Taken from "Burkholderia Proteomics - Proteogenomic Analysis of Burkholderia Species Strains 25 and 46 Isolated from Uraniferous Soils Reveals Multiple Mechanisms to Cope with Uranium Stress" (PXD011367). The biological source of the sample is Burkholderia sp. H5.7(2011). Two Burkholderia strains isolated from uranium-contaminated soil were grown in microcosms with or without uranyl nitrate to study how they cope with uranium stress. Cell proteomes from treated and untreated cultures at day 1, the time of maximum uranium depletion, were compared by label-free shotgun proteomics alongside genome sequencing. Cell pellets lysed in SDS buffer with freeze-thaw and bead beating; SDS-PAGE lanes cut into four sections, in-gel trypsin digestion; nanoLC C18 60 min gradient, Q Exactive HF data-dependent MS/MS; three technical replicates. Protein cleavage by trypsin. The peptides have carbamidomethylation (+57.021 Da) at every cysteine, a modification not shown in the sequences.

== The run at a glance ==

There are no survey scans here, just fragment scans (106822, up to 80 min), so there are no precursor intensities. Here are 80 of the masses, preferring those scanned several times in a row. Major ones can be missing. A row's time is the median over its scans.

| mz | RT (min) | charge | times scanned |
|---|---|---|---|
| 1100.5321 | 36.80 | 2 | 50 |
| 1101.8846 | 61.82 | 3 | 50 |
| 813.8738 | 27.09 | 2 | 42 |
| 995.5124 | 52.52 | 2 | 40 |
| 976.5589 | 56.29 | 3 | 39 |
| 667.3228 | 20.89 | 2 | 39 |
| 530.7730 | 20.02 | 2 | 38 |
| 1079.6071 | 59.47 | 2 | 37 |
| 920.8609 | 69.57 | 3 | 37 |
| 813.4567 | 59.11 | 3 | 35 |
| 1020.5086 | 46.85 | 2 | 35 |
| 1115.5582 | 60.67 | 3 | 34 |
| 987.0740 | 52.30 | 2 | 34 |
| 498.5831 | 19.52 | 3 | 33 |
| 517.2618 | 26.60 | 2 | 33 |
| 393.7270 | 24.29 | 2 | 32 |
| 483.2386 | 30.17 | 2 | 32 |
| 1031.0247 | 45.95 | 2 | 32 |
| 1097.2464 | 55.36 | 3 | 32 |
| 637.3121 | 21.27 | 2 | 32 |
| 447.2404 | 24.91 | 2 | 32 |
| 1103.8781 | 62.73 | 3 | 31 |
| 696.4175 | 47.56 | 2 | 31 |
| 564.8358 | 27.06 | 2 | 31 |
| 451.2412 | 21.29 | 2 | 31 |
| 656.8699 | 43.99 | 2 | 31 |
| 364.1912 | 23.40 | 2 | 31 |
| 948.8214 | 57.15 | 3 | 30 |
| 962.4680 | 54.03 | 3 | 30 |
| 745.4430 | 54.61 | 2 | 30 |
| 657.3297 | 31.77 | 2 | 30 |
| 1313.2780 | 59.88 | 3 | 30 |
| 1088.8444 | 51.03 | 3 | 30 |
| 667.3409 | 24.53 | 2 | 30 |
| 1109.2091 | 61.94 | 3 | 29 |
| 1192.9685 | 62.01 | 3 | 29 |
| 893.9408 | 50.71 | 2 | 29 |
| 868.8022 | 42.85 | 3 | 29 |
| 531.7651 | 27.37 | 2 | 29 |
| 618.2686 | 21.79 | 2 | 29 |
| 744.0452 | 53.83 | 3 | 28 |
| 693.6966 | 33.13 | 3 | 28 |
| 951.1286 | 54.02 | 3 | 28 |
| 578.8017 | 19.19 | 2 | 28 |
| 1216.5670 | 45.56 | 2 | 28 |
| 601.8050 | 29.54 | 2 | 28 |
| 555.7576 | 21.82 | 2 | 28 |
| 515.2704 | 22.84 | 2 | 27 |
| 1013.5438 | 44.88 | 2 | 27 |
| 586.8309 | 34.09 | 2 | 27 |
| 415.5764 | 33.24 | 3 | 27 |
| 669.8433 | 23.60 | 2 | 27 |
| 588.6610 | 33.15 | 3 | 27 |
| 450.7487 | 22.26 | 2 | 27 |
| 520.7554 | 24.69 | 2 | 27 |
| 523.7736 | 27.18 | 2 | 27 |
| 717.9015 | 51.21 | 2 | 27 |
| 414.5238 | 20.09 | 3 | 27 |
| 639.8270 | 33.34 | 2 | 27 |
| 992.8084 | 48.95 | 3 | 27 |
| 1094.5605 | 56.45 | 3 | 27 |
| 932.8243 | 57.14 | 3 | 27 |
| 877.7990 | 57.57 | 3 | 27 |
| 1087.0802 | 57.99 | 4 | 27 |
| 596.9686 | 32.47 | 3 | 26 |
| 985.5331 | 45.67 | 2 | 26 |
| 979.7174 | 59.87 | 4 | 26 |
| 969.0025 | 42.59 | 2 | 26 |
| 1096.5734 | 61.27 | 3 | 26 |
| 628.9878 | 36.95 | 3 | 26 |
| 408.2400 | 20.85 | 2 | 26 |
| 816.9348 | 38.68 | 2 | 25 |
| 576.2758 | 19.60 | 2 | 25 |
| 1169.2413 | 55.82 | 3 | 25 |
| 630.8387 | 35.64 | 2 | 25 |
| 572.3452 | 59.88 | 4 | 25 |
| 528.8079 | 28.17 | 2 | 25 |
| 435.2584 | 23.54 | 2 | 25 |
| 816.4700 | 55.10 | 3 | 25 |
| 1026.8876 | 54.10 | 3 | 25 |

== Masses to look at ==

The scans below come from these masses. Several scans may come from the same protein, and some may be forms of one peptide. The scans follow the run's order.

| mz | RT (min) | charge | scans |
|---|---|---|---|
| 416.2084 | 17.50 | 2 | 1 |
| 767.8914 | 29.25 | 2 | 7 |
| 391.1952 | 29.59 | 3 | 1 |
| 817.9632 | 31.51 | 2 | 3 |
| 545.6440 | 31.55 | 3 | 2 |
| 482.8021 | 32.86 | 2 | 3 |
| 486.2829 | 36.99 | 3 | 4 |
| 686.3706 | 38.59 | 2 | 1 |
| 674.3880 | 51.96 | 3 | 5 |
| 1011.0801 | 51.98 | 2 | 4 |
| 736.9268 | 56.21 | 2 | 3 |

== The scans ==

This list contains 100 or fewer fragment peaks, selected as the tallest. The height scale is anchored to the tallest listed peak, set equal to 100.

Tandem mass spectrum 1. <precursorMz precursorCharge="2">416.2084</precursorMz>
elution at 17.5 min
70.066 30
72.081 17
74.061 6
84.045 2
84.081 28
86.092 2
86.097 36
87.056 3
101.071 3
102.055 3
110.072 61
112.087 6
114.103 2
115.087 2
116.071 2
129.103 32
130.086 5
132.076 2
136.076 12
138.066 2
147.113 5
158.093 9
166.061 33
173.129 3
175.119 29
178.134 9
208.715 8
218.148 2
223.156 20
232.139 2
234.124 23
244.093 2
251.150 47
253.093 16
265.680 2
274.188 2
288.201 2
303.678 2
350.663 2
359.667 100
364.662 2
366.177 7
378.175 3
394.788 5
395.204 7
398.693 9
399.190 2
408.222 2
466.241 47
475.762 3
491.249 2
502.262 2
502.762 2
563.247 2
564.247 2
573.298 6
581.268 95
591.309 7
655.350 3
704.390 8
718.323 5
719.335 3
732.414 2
First choice: LHDAGYR (prob. 99%)
Marked peaks:
  359.667 y6^2
  581.268 y5
  110.072 immonium H
  466.241 y4
  251.150 b2
  86.097 immonium L/I
  175.119 y1
  223.156 a2
  253.093 internal-HD
  136.076 immonium Y
  158.093 y1-17
  395.204 y3
  366.177 b3
  112.087 immonium R-17
  718.323 y6
  378.175 y3-17
  350.663 y6-18^2
  564.247 y5-17
  244.093 internal-DAG

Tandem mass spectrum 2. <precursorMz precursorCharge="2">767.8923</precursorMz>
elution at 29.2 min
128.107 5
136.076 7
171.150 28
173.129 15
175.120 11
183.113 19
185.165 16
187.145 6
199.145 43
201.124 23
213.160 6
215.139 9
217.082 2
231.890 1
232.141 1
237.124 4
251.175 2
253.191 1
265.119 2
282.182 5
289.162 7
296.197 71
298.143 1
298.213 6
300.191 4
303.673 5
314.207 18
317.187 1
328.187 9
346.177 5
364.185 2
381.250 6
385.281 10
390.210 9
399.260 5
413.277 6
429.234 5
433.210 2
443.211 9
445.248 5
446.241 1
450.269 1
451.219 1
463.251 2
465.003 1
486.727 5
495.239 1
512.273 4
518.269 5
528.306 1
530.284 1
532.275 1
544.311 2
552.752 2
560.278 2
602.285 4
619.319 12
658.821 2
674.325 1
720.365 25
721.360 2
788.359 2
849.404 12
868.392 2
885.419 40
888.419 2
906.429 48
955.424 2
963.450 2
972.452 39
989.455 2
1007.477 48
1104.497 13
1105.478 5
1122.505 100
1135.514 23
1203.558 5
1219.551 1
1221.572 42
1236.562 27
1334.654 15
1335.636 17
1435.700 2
First choice: VVVTYSPNNNGVDR at M+1 (prob. 99%)
Marked peaks:
  199.145 b2
  885.419 y8
  972.452 y9
  171.150 a2
  1236.562 y11
  1135.514 y10
  1335.636 y12
  175.120 y1
  443.211 y8^2
  136.076 immonium Y
  298.213 b3
  381.250 b4-18
  486.727 y9^2
  346.177 internal-VTY-18
  399.260 b4
  282.182 internal-VVT-18
  300.191 internal-VVT
  868.392 y8-17
  788.359 y7
  560.278 y5
  364.185 internal-VTY
  955.424 y9-17
  544.311 b5-18
  446.241 y4
  674.325 y6
  451.219 internal-VTYS

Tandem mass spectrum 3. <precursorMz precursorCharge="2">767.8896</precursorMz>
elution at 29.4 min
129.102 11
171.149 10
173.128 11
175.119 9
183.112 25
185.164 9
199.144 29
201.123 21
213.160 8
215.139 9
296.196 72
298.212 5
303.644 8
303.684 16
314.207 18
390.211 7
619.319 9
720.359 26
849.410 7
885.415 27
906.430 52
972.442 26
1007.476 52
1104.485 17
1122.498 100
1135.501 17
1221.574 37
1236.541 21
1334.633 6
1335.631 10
First choice: VVVTYSPNNNGVDR at M+1 (prob. 90%)
Marked peaks:
  199.144 b2
  885.415 y8
  972.442 y9
  1236.541 y11
  1135.501 y10
  171.149 a2
  1335.631 y12
  175.119 y1
  298.212 b3

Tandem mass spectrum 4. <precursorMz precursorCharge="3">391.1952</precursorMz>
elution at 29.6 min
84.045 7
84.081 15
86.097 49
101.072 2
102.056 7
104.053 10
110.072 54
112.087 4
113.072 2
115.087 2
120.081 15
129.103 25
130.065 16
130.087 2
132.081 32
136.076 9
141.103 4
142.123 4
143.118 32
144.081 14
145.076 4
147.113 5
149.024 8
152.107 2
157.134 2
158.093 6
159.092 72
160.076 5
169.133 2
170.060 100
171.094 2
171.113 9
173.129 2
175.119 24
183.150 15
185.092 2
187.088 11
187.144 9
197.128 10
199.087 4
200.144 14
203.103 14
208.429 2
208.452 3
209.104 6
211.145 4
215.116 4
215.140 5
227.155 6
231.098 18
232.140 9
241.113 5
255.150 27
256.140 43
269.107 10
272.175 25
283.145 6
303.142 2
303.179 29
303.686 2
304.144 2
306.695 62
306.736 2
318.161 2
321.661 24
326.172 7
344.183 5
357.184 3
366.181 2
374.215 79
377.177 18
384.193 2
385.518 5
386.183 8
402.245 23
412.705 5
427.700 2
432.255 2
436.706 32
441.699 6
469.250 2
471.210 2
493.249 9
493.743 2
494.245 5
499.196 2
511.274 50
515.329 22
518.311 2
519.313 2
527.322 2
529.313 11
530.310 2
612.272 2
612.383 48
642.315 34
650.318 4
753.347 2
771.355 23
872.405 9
First choice: WLTEMHAAGR (prob. 99%)
Marked peaks:
  374.215 y4
  159.092 immonium W
  110.072 immonium H
  511.274 y5
  86.097 immonium L/I
  256.140 y5^2
  642.315 y6
  436.706 y8^2
  303.179 y3
  272.175 a2
  175.119 y1
  321.661 y6^2
  771.355 y7
  231.098 internal-TE
  377.177 y7-18^2
  203.103 internal-TE-28
  104.053 immonium M
  269.107 internal-MH
  197.128 internal-LT-18
  493.249 y9^2
  872.405 y8
  232.140 y2
  187.144 internal-LT-28
  386.183 y7^2
  84.045 immonium E-18
  102.056 immonium E
  326.172 internal-LTE-18
  158.093 y1-17
  209.104 internal-HA
  215.140 internal-LT
  385.518 precursor-17^3
  241.113 internal-MH-28
  494.245 y5-17
  344.183 internal-LTE
  112.087 immonium R-17
  215.116 y2-17
  357.184 y4-17
  499.196 internal-TEMH
  427.700 y8-18^2
  753.347 y7-18

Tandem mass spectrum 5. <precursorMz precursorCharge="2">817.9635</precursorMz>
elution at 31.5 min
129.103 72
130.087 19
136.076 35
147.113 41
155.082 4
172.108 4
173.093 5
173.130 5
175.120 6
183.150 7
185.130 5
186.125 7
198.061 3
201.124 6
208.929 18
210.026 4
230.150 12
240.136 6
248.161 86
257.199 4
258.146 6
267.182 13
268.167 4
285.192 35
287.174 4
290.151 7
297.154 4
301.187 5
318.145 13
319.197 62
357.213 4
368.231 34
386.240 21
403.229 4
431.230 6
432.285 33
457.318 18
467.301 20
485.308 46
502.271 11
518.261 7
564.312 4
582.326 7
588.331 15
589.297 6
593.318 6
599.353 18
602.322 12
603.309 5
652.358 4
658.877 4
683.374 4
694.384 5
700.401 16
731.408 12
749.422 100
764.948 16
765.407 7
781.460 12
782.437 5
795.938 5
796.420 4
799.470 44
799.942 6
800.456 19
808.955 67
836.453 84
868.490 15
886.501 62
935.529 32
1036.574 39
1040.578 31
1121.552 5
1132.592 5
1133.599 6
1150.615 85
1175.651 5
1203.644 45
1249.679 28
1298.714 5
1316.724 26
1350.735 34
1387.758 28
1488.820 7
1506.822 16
First choice: KGVTVNTVSPGYLATK (prob. 99%)
Marked peaks:
  749.422 y7
  248.161 y2
  1150.615 y11
  836.453 y8
  129.103 y1-18
  808.955 precursor-18^2
  319.197 y3
  886.501 b9
  485.308 b5
  1203.644 b12
  799.470 b8
  147.113 y1
  1036.574 y10
  136.076 immonium Y
  285.192 b3
  1350.735 y13
  368.231 b4-18
  432.285 y4
  935.529 y9
  1040.578 b11
  1387.758 b14
  1249.679 y12
  1316.724 b13
  386.240 b4
  467.301 b5-18
  130.087 y1-17
  599.353 b6
  457.318 a5
  700.401 b7
  1506.822 y15
  868.490 b9-18
  318.145 internal-PGY
  267.182 b3-18
  731.408 y7-18
  602.322 b12^2
  230.150 y2-18
  781.460 b8-18
  502.271 internal-PGYLA
  1488.820 b15
  186.125 b2
  582.326 b6-17
  431.230 internal-PGYL
  1133.599 y11-17
  593.318 b12-18^2
  201.124 internal-VT
  258.146 internal-GVT
  240.136 internal-GVT-18
  173.093 internal-AT
  185.130 internal-LA
  1132.592 y11-18
  782.437 b8-17
  694.384 b14^2
  301.187 y3-18
  1298.714 b13-18
  173.130 internal-VT-28
  1175.651 a12
  683.374 b7-17
  357.213 internal-GVTV
  268.167 b3-17
  155.082 internal-PG
  652.358 y6
  257.199 a3

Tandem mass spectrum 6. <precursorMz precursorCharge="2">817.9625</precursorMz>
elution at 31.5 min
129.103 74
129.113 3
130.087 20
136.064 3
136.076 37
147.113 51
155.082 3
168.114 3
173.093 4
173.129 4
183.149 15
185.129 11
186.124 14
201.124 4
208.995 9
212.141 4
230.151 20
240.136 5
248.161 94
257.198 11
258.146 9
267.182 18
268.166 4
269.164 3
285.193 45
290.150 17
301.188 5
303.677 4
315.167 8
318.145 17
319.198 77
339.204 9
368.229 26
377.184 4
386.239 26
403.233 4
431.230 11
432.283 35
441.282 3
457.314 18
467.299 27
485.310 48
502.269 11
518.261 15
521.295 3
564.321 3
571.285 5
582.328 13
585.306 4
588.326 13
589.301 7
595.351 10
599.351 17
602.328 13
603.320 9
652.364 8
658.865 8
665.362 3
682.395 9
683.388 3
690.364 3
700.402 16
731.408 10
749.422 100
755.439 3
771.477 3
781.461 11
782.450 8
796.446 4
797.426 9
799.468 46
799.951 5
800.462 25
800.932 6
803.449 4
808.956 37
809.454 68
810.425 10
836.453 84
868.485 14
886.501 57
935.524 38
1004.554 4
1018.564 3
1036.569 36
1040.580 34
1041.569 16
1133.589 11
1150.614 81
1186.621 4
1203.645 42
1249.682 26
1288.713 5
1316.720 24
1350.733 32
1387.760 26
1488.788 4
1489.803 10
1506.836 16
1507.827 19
Same precursor as scan 5 and at about the same time. Shared peaks include that scan's y6, y7, y8, y9, y10, y11, y12 and y13.
First choice: KGVTVNTVSPGYLATK (prob. 99%)
Marked peaks:
  749.422 y7
  248.161 y2
  836.453 y8
  1150.614 y11
  319.198 y3
  129.103 y1-18
  809.454 precursor-17^2
  886.501 b9
  147.113 y1
  485.310 b5
  799.468 b8
  285.193 b3
  1203.645 b12
  935.524 y9
  136.076 immonium Y
  808.956 precursor-18^2
  1036.569 y10
  432.283 y4
  1040.580 b11
  1350.733 y13
  467.299 b5-18
  1249.682 y12
  386.239 b4
  1387.760 b14
  368.229 b4-18
  1316.720 b13
  130.087 y1-17
  230.151 y2-18
  457.314 a5
  267.182 b3-18
  599.351 b6
  318.145 internal-PGY
  700.402 b7
  186.124 b2
  868.485 b9-18
  582.328 b6-17
  602.328 b12^2
  257.198 a3
  431.230 internal-PGYL
  781.461 b8-18
  502.269 internal-PGYLA
  185.129 internal-LA
  1133.589 y11-17
  595.351 y5
  731.408 y7-18
  1489.803 y15-17
  258.146 internal-GVT
  682.395 b7-18
  652.364 y6
  658.865 b13^2
  782.450 b8-17
  315.167 internal-TVN
  240.136 internal-GVT-18
  301.188 y3-18
  201.124 internal-VT
  173.129 internal-VT-28
  268.166 b3-17
  173.093 internal-AT
  1186.621 b12-17
  1018.564 y10-18
  168.114 b2-18
  771.477 a8
  155.082 internal-PG

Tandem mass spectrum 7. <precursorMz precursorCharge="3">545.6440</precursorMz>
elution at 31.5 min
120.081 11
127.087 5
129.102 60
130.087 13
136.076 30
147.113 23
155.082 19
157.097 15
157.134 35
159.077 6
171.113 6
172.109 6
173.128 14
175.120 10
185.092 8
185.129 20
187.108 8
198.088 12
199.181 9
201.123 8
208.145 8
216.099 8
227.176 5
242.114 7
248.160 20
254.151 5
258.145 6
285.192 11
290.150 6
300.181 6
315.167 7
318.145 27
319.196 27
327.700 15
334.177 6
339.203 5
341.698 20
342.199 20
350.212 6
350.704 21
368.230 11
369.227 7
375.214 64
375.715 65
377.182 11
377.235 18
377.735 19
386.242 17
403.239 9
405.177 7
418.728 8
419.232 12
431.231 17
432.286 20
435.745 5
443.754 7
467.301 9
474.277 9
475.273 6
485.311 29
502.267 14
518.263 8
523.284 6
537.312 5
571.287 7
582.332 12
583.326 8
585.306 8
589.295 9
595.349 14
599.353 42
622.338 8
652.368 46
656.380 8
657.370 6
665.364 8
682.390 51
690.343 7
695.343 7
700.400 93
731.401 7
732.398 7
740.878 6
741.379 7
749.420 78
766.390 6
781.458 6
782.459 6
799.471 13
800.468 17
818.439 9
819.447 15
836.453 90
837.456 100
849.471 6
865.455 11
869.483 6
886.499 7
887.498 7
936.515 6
Same neutral mass as scan 6, in a different charge state and at about the same time. Recurring here: scan 6's y1, y2, y3, y4, y5, y6, y7 and y8.
First choice: KGVTVNTVSPGYLATK (prob. 99%)
Marked peaks:
  700.400 b7
  836.453 y8
  749.420 y7
  375.214 y7^2
  129.102 y1-18
  682.390 b7-18
  652.368 y6
  599.353 b6
  157.134 internal-LA-28
  136.076 immonium Y
  485.311 b5
  318.145 internal-PGY
  319.196 y3
  147.113 y1
  350.704 b7^2
  432.286 y4
  341.698 b7-18^2
  185.129 internal-LA
  248.160 y2
  155.082 internal-PG
  431.231 internal-PGYL
  386.242 b4
  157.097 internal-GV
  502.267 internal-PGYLA
  173.128 internal-VT-28
  595.349 y5
  799.471 b8
  130.087 y1-17
  582.332 b6-17
  198.088 internal-NT-18
  285.192 b3
  368.230 b4-18
  818.439 y8-18
  467.301 b5-18
  185.092 internal-SP
  187.108 internal-VS
  216.099 internal-NT
  418.728 y8^2
  201.123 internal-VT
  887.498 b9 isotope
  242.114 internal-SPG
  315.167 internal-TVN
  443.754 b9^2
  732.398 y7-17
  731.401 y7-18
  405.177 internal-SPGY
  886.499 b9
  334.177 internal-GYL
  869.483 b9-17
  258.145 internal-GVT
  300.181 b6^2
  781.458 b8-18
  127.087 internal-PG-28

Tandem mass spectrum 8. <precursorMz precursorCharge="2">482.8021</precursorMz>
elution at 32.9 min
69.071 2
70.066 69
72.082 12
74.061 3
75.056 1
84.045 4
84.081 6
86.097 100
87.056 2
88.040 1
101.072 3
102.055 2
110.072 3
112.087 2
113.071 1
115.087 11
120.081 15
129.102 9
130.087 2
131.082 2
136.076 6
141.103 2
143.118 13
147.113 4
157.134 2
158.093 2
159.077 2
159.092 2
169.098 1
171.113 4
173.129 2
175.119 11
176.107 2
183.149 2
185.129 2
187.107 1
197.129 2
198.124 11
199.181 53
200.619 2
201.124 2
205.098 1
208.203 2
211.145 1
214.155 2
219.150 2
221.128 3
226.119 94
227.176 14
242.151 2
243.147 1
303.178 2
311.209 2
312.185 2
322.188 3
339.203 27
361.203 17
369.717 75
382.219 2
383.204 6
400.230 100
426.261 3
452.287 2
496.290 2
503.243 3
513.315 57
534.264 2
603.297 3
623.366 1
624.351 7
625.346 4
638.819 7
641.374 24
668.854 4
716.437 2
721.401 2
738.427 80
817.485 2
First choice: ILPQIPAGR (prob. 99%)
Marked peaks:
  86.097 immonium L/I
  400.230 y4
  226.119 internal-PQ
  738.427 y7
  369.717 y7^2
  70.066 immonium P
  513.315 y5
  199.181 a2
  339.203 internal-LPQ
  641.374 y6
  361.203 y7-17^2
  227.176 b2
  198.124 internal-PQ-28
  175.119 y1
  624.351 y6-17
  383.204 y4-17
  84.045 immonium Q-17
  101.072 immonium Q
  426.261 y8^2
  214.155 internal-QI-28
  716.437 b7-17
  242.151 internal-QI
  721.401 y7-17
  158.093 y1-17
  496.290 y5-17
  382.219 y4-18
  200.619 y4^2
  183.149 internal-LP-28
  303.178 y3
  452.287 b4
  141.103 internal-PA-28
  112.087 immonium R-17
  169.098 internal-PA
  211.145 internal-LP

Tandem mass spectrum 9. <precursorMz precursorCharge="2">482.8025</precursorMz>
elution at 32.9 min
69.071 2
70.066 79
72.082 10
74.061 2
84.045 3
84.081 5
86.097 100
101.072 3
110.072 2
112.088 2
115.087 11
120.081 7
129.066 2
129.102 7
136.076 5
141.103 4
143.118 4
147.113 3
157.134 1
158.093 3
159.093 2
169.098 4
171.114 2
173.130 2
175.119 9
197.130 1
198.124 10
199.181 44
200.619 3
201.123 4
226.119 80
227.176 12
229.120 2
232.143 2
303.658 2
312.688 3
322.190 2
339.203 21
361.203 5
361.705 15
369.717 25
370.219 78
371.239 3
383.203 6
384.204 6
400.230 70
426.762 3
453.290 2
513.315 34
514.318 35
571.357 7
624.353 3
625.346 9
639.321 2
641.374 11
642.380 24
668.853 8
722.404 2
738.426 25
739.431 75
Same precursor as scan 8 and at about the same time. The peaks in common include scan 8's b2, y1, y4, y4^2, y5, y6, y7 and y7^2.
First choice: ILPQIPAGR (prob. 99%)
Marked peaks:
  86.097 immonium L/I
  226.119 internal-PQ
  70.066 immonium P
  400.230 y4
  199.181 a2
  513.315 y5
  738.426 y7
  369.717 y7^2
  339.203 internal-LPQ
  227.176 b2
  641.374 y6
  198.124 internal-PQ-28
  175.119 y1
  383.203 y4-17
  361.203 y7-17^2
  169.098 internal-PA
  141.103 internal-PA-28
  624.353 y6-17
  200.619 y4^2
  101.072 immonium Q
  158.093 y1-17
  84.045 immonium Q-17
  112.088 immonium R-17
  232.143 y2
  129.066 internal-AG

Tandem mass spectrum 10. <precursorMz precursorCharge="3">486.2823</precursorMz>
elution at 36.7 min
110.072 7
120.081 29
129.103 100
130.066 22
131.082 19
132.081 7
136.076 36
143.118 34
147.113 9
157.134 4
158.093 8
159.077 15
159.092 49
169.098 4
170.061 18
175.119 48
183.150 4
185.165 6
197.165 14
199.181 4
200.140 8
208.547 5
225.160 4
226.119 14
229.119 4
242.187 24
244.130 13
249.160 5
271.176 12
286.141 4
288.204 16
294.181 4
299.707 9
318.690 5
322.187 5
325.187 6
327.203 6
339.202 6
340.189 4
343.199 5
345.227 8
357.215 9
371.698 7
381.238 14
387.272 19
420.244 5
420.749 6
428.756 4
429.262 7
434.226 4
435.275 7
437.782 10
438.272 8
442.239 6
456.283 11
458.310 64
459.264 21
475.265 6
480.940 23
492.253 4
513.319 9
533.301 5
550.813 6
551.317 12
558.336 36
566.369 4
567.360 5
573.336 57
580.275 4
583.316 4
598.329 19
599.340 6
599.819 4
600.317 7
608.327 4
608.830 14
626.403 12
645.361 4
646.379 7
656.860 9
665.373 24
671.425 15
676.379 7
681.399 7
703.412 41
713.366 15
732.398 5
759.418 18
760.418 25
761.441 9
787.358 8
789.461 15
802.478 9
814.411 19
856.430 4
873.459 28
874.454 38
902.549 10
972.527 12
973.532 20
First choice: KLDKVNWDAVIR (prob. 50%) / KLDKVNWDAVLR (prob. 50%)
Marked peaks under the best match:
  458.310 y4
  573.336 y5
  159.092 immonium W
  175.119 y1
  873.459 y7
  242.187 b2
  387.272 y3
  759.418 y6
  288.204 y2
  972.527 y8
  271.176 y2-17
  456.283 internal-LDKV
  357.215 b3
  158.093 y1-17
  371.698 y6-17^2
  681.399 b6-17
  339.202 b3-18
  550.813 y9^2
  343.199 internal-DKV
  286.141 internal-DAV
  225.160 b2-17
  340.189 b3-17
  608.327 y10^2
  856.430 y7-17
  599.819 y10-17^2
  566.369 b5-18

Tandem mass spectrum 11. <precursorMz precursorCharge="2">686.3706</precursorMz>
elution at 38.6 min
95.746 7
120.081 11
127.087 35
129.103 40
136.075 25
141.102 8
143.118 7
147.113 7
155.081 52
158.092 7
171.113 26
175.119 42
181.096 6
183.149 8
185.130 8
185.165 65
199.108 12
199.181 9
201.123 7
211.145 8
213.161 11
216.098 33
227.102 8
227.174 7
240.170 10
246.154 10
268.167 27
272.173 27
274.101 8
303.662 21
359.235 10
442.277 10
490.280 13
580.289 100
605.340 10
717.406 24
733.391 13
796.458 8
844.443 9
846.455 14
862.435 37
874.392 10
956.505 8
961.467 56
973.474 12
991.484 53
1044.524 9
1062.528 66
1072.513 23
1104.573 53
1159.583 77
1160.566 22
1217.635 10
First choice: VIPTDENLMIAR (prob. 99%)
Marked peaks:
  580.289 y10^2
  1159.583 y10
  1062.528 y9
  185.165 a2
  961.467 y8
  175.119 y1
  171.113 internal-PT-28
  717.406 y6
  846.455 y7
  490.280 y4
  199.108 internal-PT
  213.161 b2
  246.154 y2
  359.235 y3
  1044.524 y9-18
  185.130 internal-IA
  183.149 internal-IP-28
  211.145 internal-IP
  158.092 y1-17
  181.096 internal-PT-18

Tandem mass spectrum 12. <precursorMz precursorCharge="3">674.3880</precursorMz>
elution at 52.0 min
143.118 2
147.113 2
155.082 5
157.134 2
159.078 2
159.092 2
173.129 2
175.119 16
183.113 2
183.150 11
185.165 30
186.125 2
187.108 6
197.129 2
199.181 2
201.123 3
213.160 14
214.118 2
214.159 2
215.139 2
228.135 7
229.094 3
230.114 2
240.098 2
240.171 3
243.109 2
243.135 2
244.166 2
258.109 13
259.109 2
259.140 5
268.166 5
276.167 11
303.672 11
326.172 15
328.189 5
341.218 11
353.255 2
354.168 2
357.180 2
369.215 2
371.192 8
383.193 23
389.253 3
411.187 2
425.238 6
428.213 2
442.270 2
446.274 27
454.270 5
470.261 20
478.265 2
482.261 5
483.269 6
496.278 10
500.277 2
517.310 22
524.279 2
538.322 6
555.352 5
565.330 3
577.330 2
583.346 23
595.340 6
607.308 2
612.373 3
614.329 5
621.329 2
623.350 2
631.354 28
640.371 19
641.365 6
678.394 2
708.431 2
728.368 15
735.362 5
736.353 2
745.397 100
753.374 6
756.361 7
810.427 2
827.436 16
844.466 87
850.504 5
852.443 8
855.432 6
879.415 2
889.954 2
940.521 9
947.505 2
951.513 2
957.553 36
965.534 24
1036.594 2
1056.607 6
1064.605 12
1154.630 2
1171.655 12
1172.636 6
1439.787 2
First choice: IVRDVGPVDILVNNAGITR (prob. 98%)
Marked peaks:
  745.397 y7
  844.466 y8
  957.553 y9
  185.165 a2
  631.354 y6
  446.274 y4
  517.310 y5
  640.371 b6
  827.436 y8-17
  175.119 y1
  728.368 y7-17
  213.160 b2
  1064.605 b10
  276.167 y2
  940.521 y9-17
  538.322 internal-PVDIL
  425.238 internal-PVDI
  155.082 internal-GP
  328.189 internal-VDI
  259.140 y2-17
  614.329 y6-17
  389.253 y3
  229.094 internal-NN
  951.513 b9
  215.139 internal-IT
  214.118 internal-VN
  623.350 b6-17
  197.129 internal-PV
  369.215 b7^2
  500.277 y5-17
  243.109 internal-NAG
  186.125 y3-18^2

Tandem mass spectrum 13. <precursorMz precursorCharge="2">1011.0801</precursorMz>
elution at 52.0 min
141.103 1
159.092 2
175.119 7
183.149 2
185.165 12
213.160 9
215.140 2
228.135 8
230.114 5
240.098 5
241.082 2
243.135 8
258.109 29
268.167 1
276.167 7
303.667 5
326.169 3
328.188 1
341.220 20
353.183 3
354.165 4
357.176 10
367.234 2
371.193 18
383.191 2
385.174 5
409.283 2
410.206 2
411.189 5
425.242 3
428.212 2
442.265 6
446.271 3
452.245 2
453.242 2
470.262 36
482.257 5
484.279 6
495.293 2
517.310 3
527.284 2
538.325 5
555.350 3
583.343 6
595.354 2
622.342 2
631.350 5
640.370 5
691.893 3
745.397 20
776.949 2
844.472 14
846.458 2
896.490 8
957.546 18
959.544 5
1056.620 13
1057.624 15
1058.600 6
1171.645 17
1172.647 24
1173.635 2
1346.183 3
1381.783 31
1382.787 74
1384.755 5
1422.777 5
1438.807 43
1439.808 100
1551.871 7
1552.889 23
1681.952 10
The same neutral mass as scan 12, at another charge and at about the same time. Recurring here: that scan's y1, y2, y4, y5, y6, y7, y8 and y9.
First choice: IVRDVGPVDILVNNAGITR (prob. 99%)
Marked peaks:
  1438.807 y14
  1381.783 y13
  745.397 y7
  957.546 y9
  844.472 y8
  185.165 a2
  213.160 b2
  896.490 y17-17^2
  276.167 y2
  175.119 y1
  538.325 internal-PVDIL
  631.350 y6
  517.310 y5
  446.271 y4
  425.242 internal-PVDI
  328.188 internal-VDI

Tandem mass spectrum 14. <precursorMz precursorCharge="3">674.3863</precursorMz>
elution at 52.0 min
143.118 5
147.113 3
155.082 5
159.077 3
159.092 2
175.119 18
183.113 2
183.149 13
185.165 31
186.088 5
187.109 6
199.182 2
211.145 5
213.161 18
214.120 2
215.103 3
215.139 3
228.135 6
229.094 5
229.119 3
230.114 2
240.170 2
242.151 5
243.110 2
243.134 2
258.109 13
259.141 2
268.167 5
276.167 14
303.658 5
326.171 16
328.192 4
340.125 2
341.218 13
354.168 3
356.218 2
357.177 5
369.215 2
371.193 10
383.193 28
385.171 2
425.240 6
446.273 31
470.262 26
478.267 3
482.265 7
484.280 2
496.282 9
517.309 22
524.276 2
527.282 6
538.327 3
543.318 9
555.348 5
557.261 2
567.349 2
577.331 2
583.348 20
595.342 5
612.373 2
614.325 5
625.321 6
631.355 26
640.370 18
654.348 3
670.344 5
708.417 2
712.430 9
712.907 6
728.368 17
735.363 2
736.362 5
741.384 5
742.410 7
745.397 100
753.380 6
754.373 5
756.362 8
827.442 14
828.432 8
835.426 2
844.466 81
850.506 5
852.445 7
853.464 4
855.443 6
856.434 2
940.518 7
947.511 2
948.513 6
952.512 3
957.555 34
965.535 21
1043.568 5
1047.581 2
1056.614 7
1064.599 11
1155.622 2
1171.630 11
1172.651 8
The same precursor as scan 12 and at about the same time. Shared peaks include that scan's y1, y2, y4, y5, y6, y7, y8 and y9.
First choice: IVRDVGPVDILVNNAGITR (prob. 99%)
Marked peaks:
  745.397 y7
  844.466 y8
  957.555 y9
  185.165 a2
  446.273 y4
  631.355 y6
  517.309 y5
  583.348 b5
  213.161 b2
  640.370 b6
  175.119 y1
  728.368 y7-17
  827.442 y8-17
  276.167 y2
  1064.599 b10
  940.518 y9-17
  187.109 internal-DV-28
  425.240 internal-PVDI
  186.088 internal-NA
  614.325 y6-17
  229.094 internal-NN
  155.082 internal-GP
  242.151 internal-AGI
  215.103 internal-DV
  215.139 internal-IT
  538.327 internal-PVDIL
  229.119 internal-DI
  369.215 b7^2
  484.280 b4
  259.141 y2-17
  214.120 internal-VN
  243.110 internal-NAG
  1047.581 b10-17

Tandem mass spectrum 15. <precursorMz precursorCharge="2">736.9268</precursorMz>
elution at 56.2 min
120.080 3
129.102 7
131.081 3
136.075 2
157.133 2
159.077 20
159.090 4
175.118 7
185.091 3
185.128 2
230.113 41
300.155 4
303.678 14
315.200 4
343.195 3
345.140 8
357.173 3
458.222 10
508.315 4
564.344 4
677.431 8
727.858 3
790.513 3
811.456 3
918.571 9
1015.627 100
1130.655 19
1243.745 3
First choice: TGALDPGAILYLLR (prob. 99%)
Marked peaks:
  1015.627 y9
  230.113 b3
  159.077 b2
  1130.655 y10
  458.222 b5
  918.571 y8
  677.431 y5
  175.118 y1
  564.344 y4
  315.200 a4
  300.155 internal-ALD
  508.315 y9^2
  790.513 y6
  1243.745 y11
  357.173 internal-GALD
  131.081 a2
  343.195 b4
  157.133 internal-AL-28
  185.128 internal-AL
  136.075 immonium Y

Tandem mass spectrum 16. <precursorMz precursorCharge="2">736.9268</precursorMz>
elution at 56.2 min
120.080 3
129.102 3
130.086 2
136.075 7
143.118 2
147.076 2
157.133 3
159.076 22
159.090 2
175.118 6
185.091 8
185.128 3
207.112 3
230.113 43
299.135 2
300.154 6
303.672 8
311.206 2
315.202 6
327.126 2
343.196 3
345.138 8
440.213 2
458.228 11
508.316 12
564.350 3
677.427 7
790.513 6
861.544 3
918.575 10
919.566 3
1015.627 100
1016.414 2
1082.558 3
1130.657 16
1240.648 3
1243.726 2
The same precursor as scan 15 and at about the same time. Shared peaks include scan 15's y4, y5, y6, y8, y9, y9^2, y10 and y11.
First choice: TGALDPGAILYLLR (prob. 99%)
Marked peaks:
  1015.627 y9
  230.113 b3
  159.076 b2
  1130.657 y10
  508.316 y9^2
  458.228 b5
  918.575 y8
  677.427 y5
  136.075 immonium Y
  790.513 y6
  175.118 y1
  315.202 a4
  300.154 internal-ALD
  343.196 b4
  861.544 y7
  564.350 y4
  185.128 internal-AL
  157.133 internal-AL-28
  440.213 b5-18
  1243.726 y11

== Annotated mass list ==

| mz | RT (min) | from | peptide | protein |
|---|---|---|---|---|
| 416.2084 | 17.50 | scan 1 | LHDAGYR | Beta-ketoacyl-ACP reductase (A0A104Q492) |
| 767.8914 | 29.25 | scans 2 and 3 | VVVTYSPNNNGVDR at M+1 | Beta-ketoacyl-ACP reductase (A0A104Q492) |
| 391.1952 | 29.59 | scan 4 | WLTEMHAAGR | Beta-ketoacyl-ACP reductase (A0A104Q492) |
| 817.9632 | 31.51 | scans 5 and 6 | KGVTVNTVSPGYLATK | Beta-ketoacyl-ACP reductase (A0A104Q492) |
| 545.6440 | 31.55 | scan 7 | KGVTVNTVSPGYLATK | Beta-ketoacyl-ACP reductase (A0A104Q492) |
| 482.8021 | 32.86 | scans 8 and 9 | ILPQIPAGR | Beta-ketoacyl-ACP reductase (A0A104Q492) |
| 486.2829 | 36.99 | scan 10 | KLDKVNWDAVIR (I or L uncertain) | Beta-ketoacyl-ACP reductase (A0A104Q492) |
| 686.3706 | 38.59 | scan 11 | VIPTDENLMIAR | ackA |
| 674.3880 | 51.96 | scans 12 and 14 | IVRDVGPVDILVNNAGITR | a variant or close relative of Beta-ketoacyl-ACP reductase (A0A104Q492) |
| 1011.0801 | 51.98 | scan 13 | IVRDVGPVDILVNNAGITR | a variant or close relative of Beta-ketoacyl-ACP reductase (A0A104Q492) |
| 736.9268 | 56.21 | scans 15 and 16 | TGALDPGAILYLLR | a variant or close relative of ackA |

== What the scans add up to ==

- Scans 1, 2, 3, 4, 5, 6, 7, 8, 9, 10, 12, 13 and 14: 7 peptides of Beta-ketoacyl-ACP reductase (BW685_11535, A0A104Q492, Burkholderia ubonensis) or of its close relatives.
- Scans 11, 15 and 16: 2 peptides of Acetate kinase (ackA, A0A2S8ISV1, Burkholderia cepacia) or of its close relatives.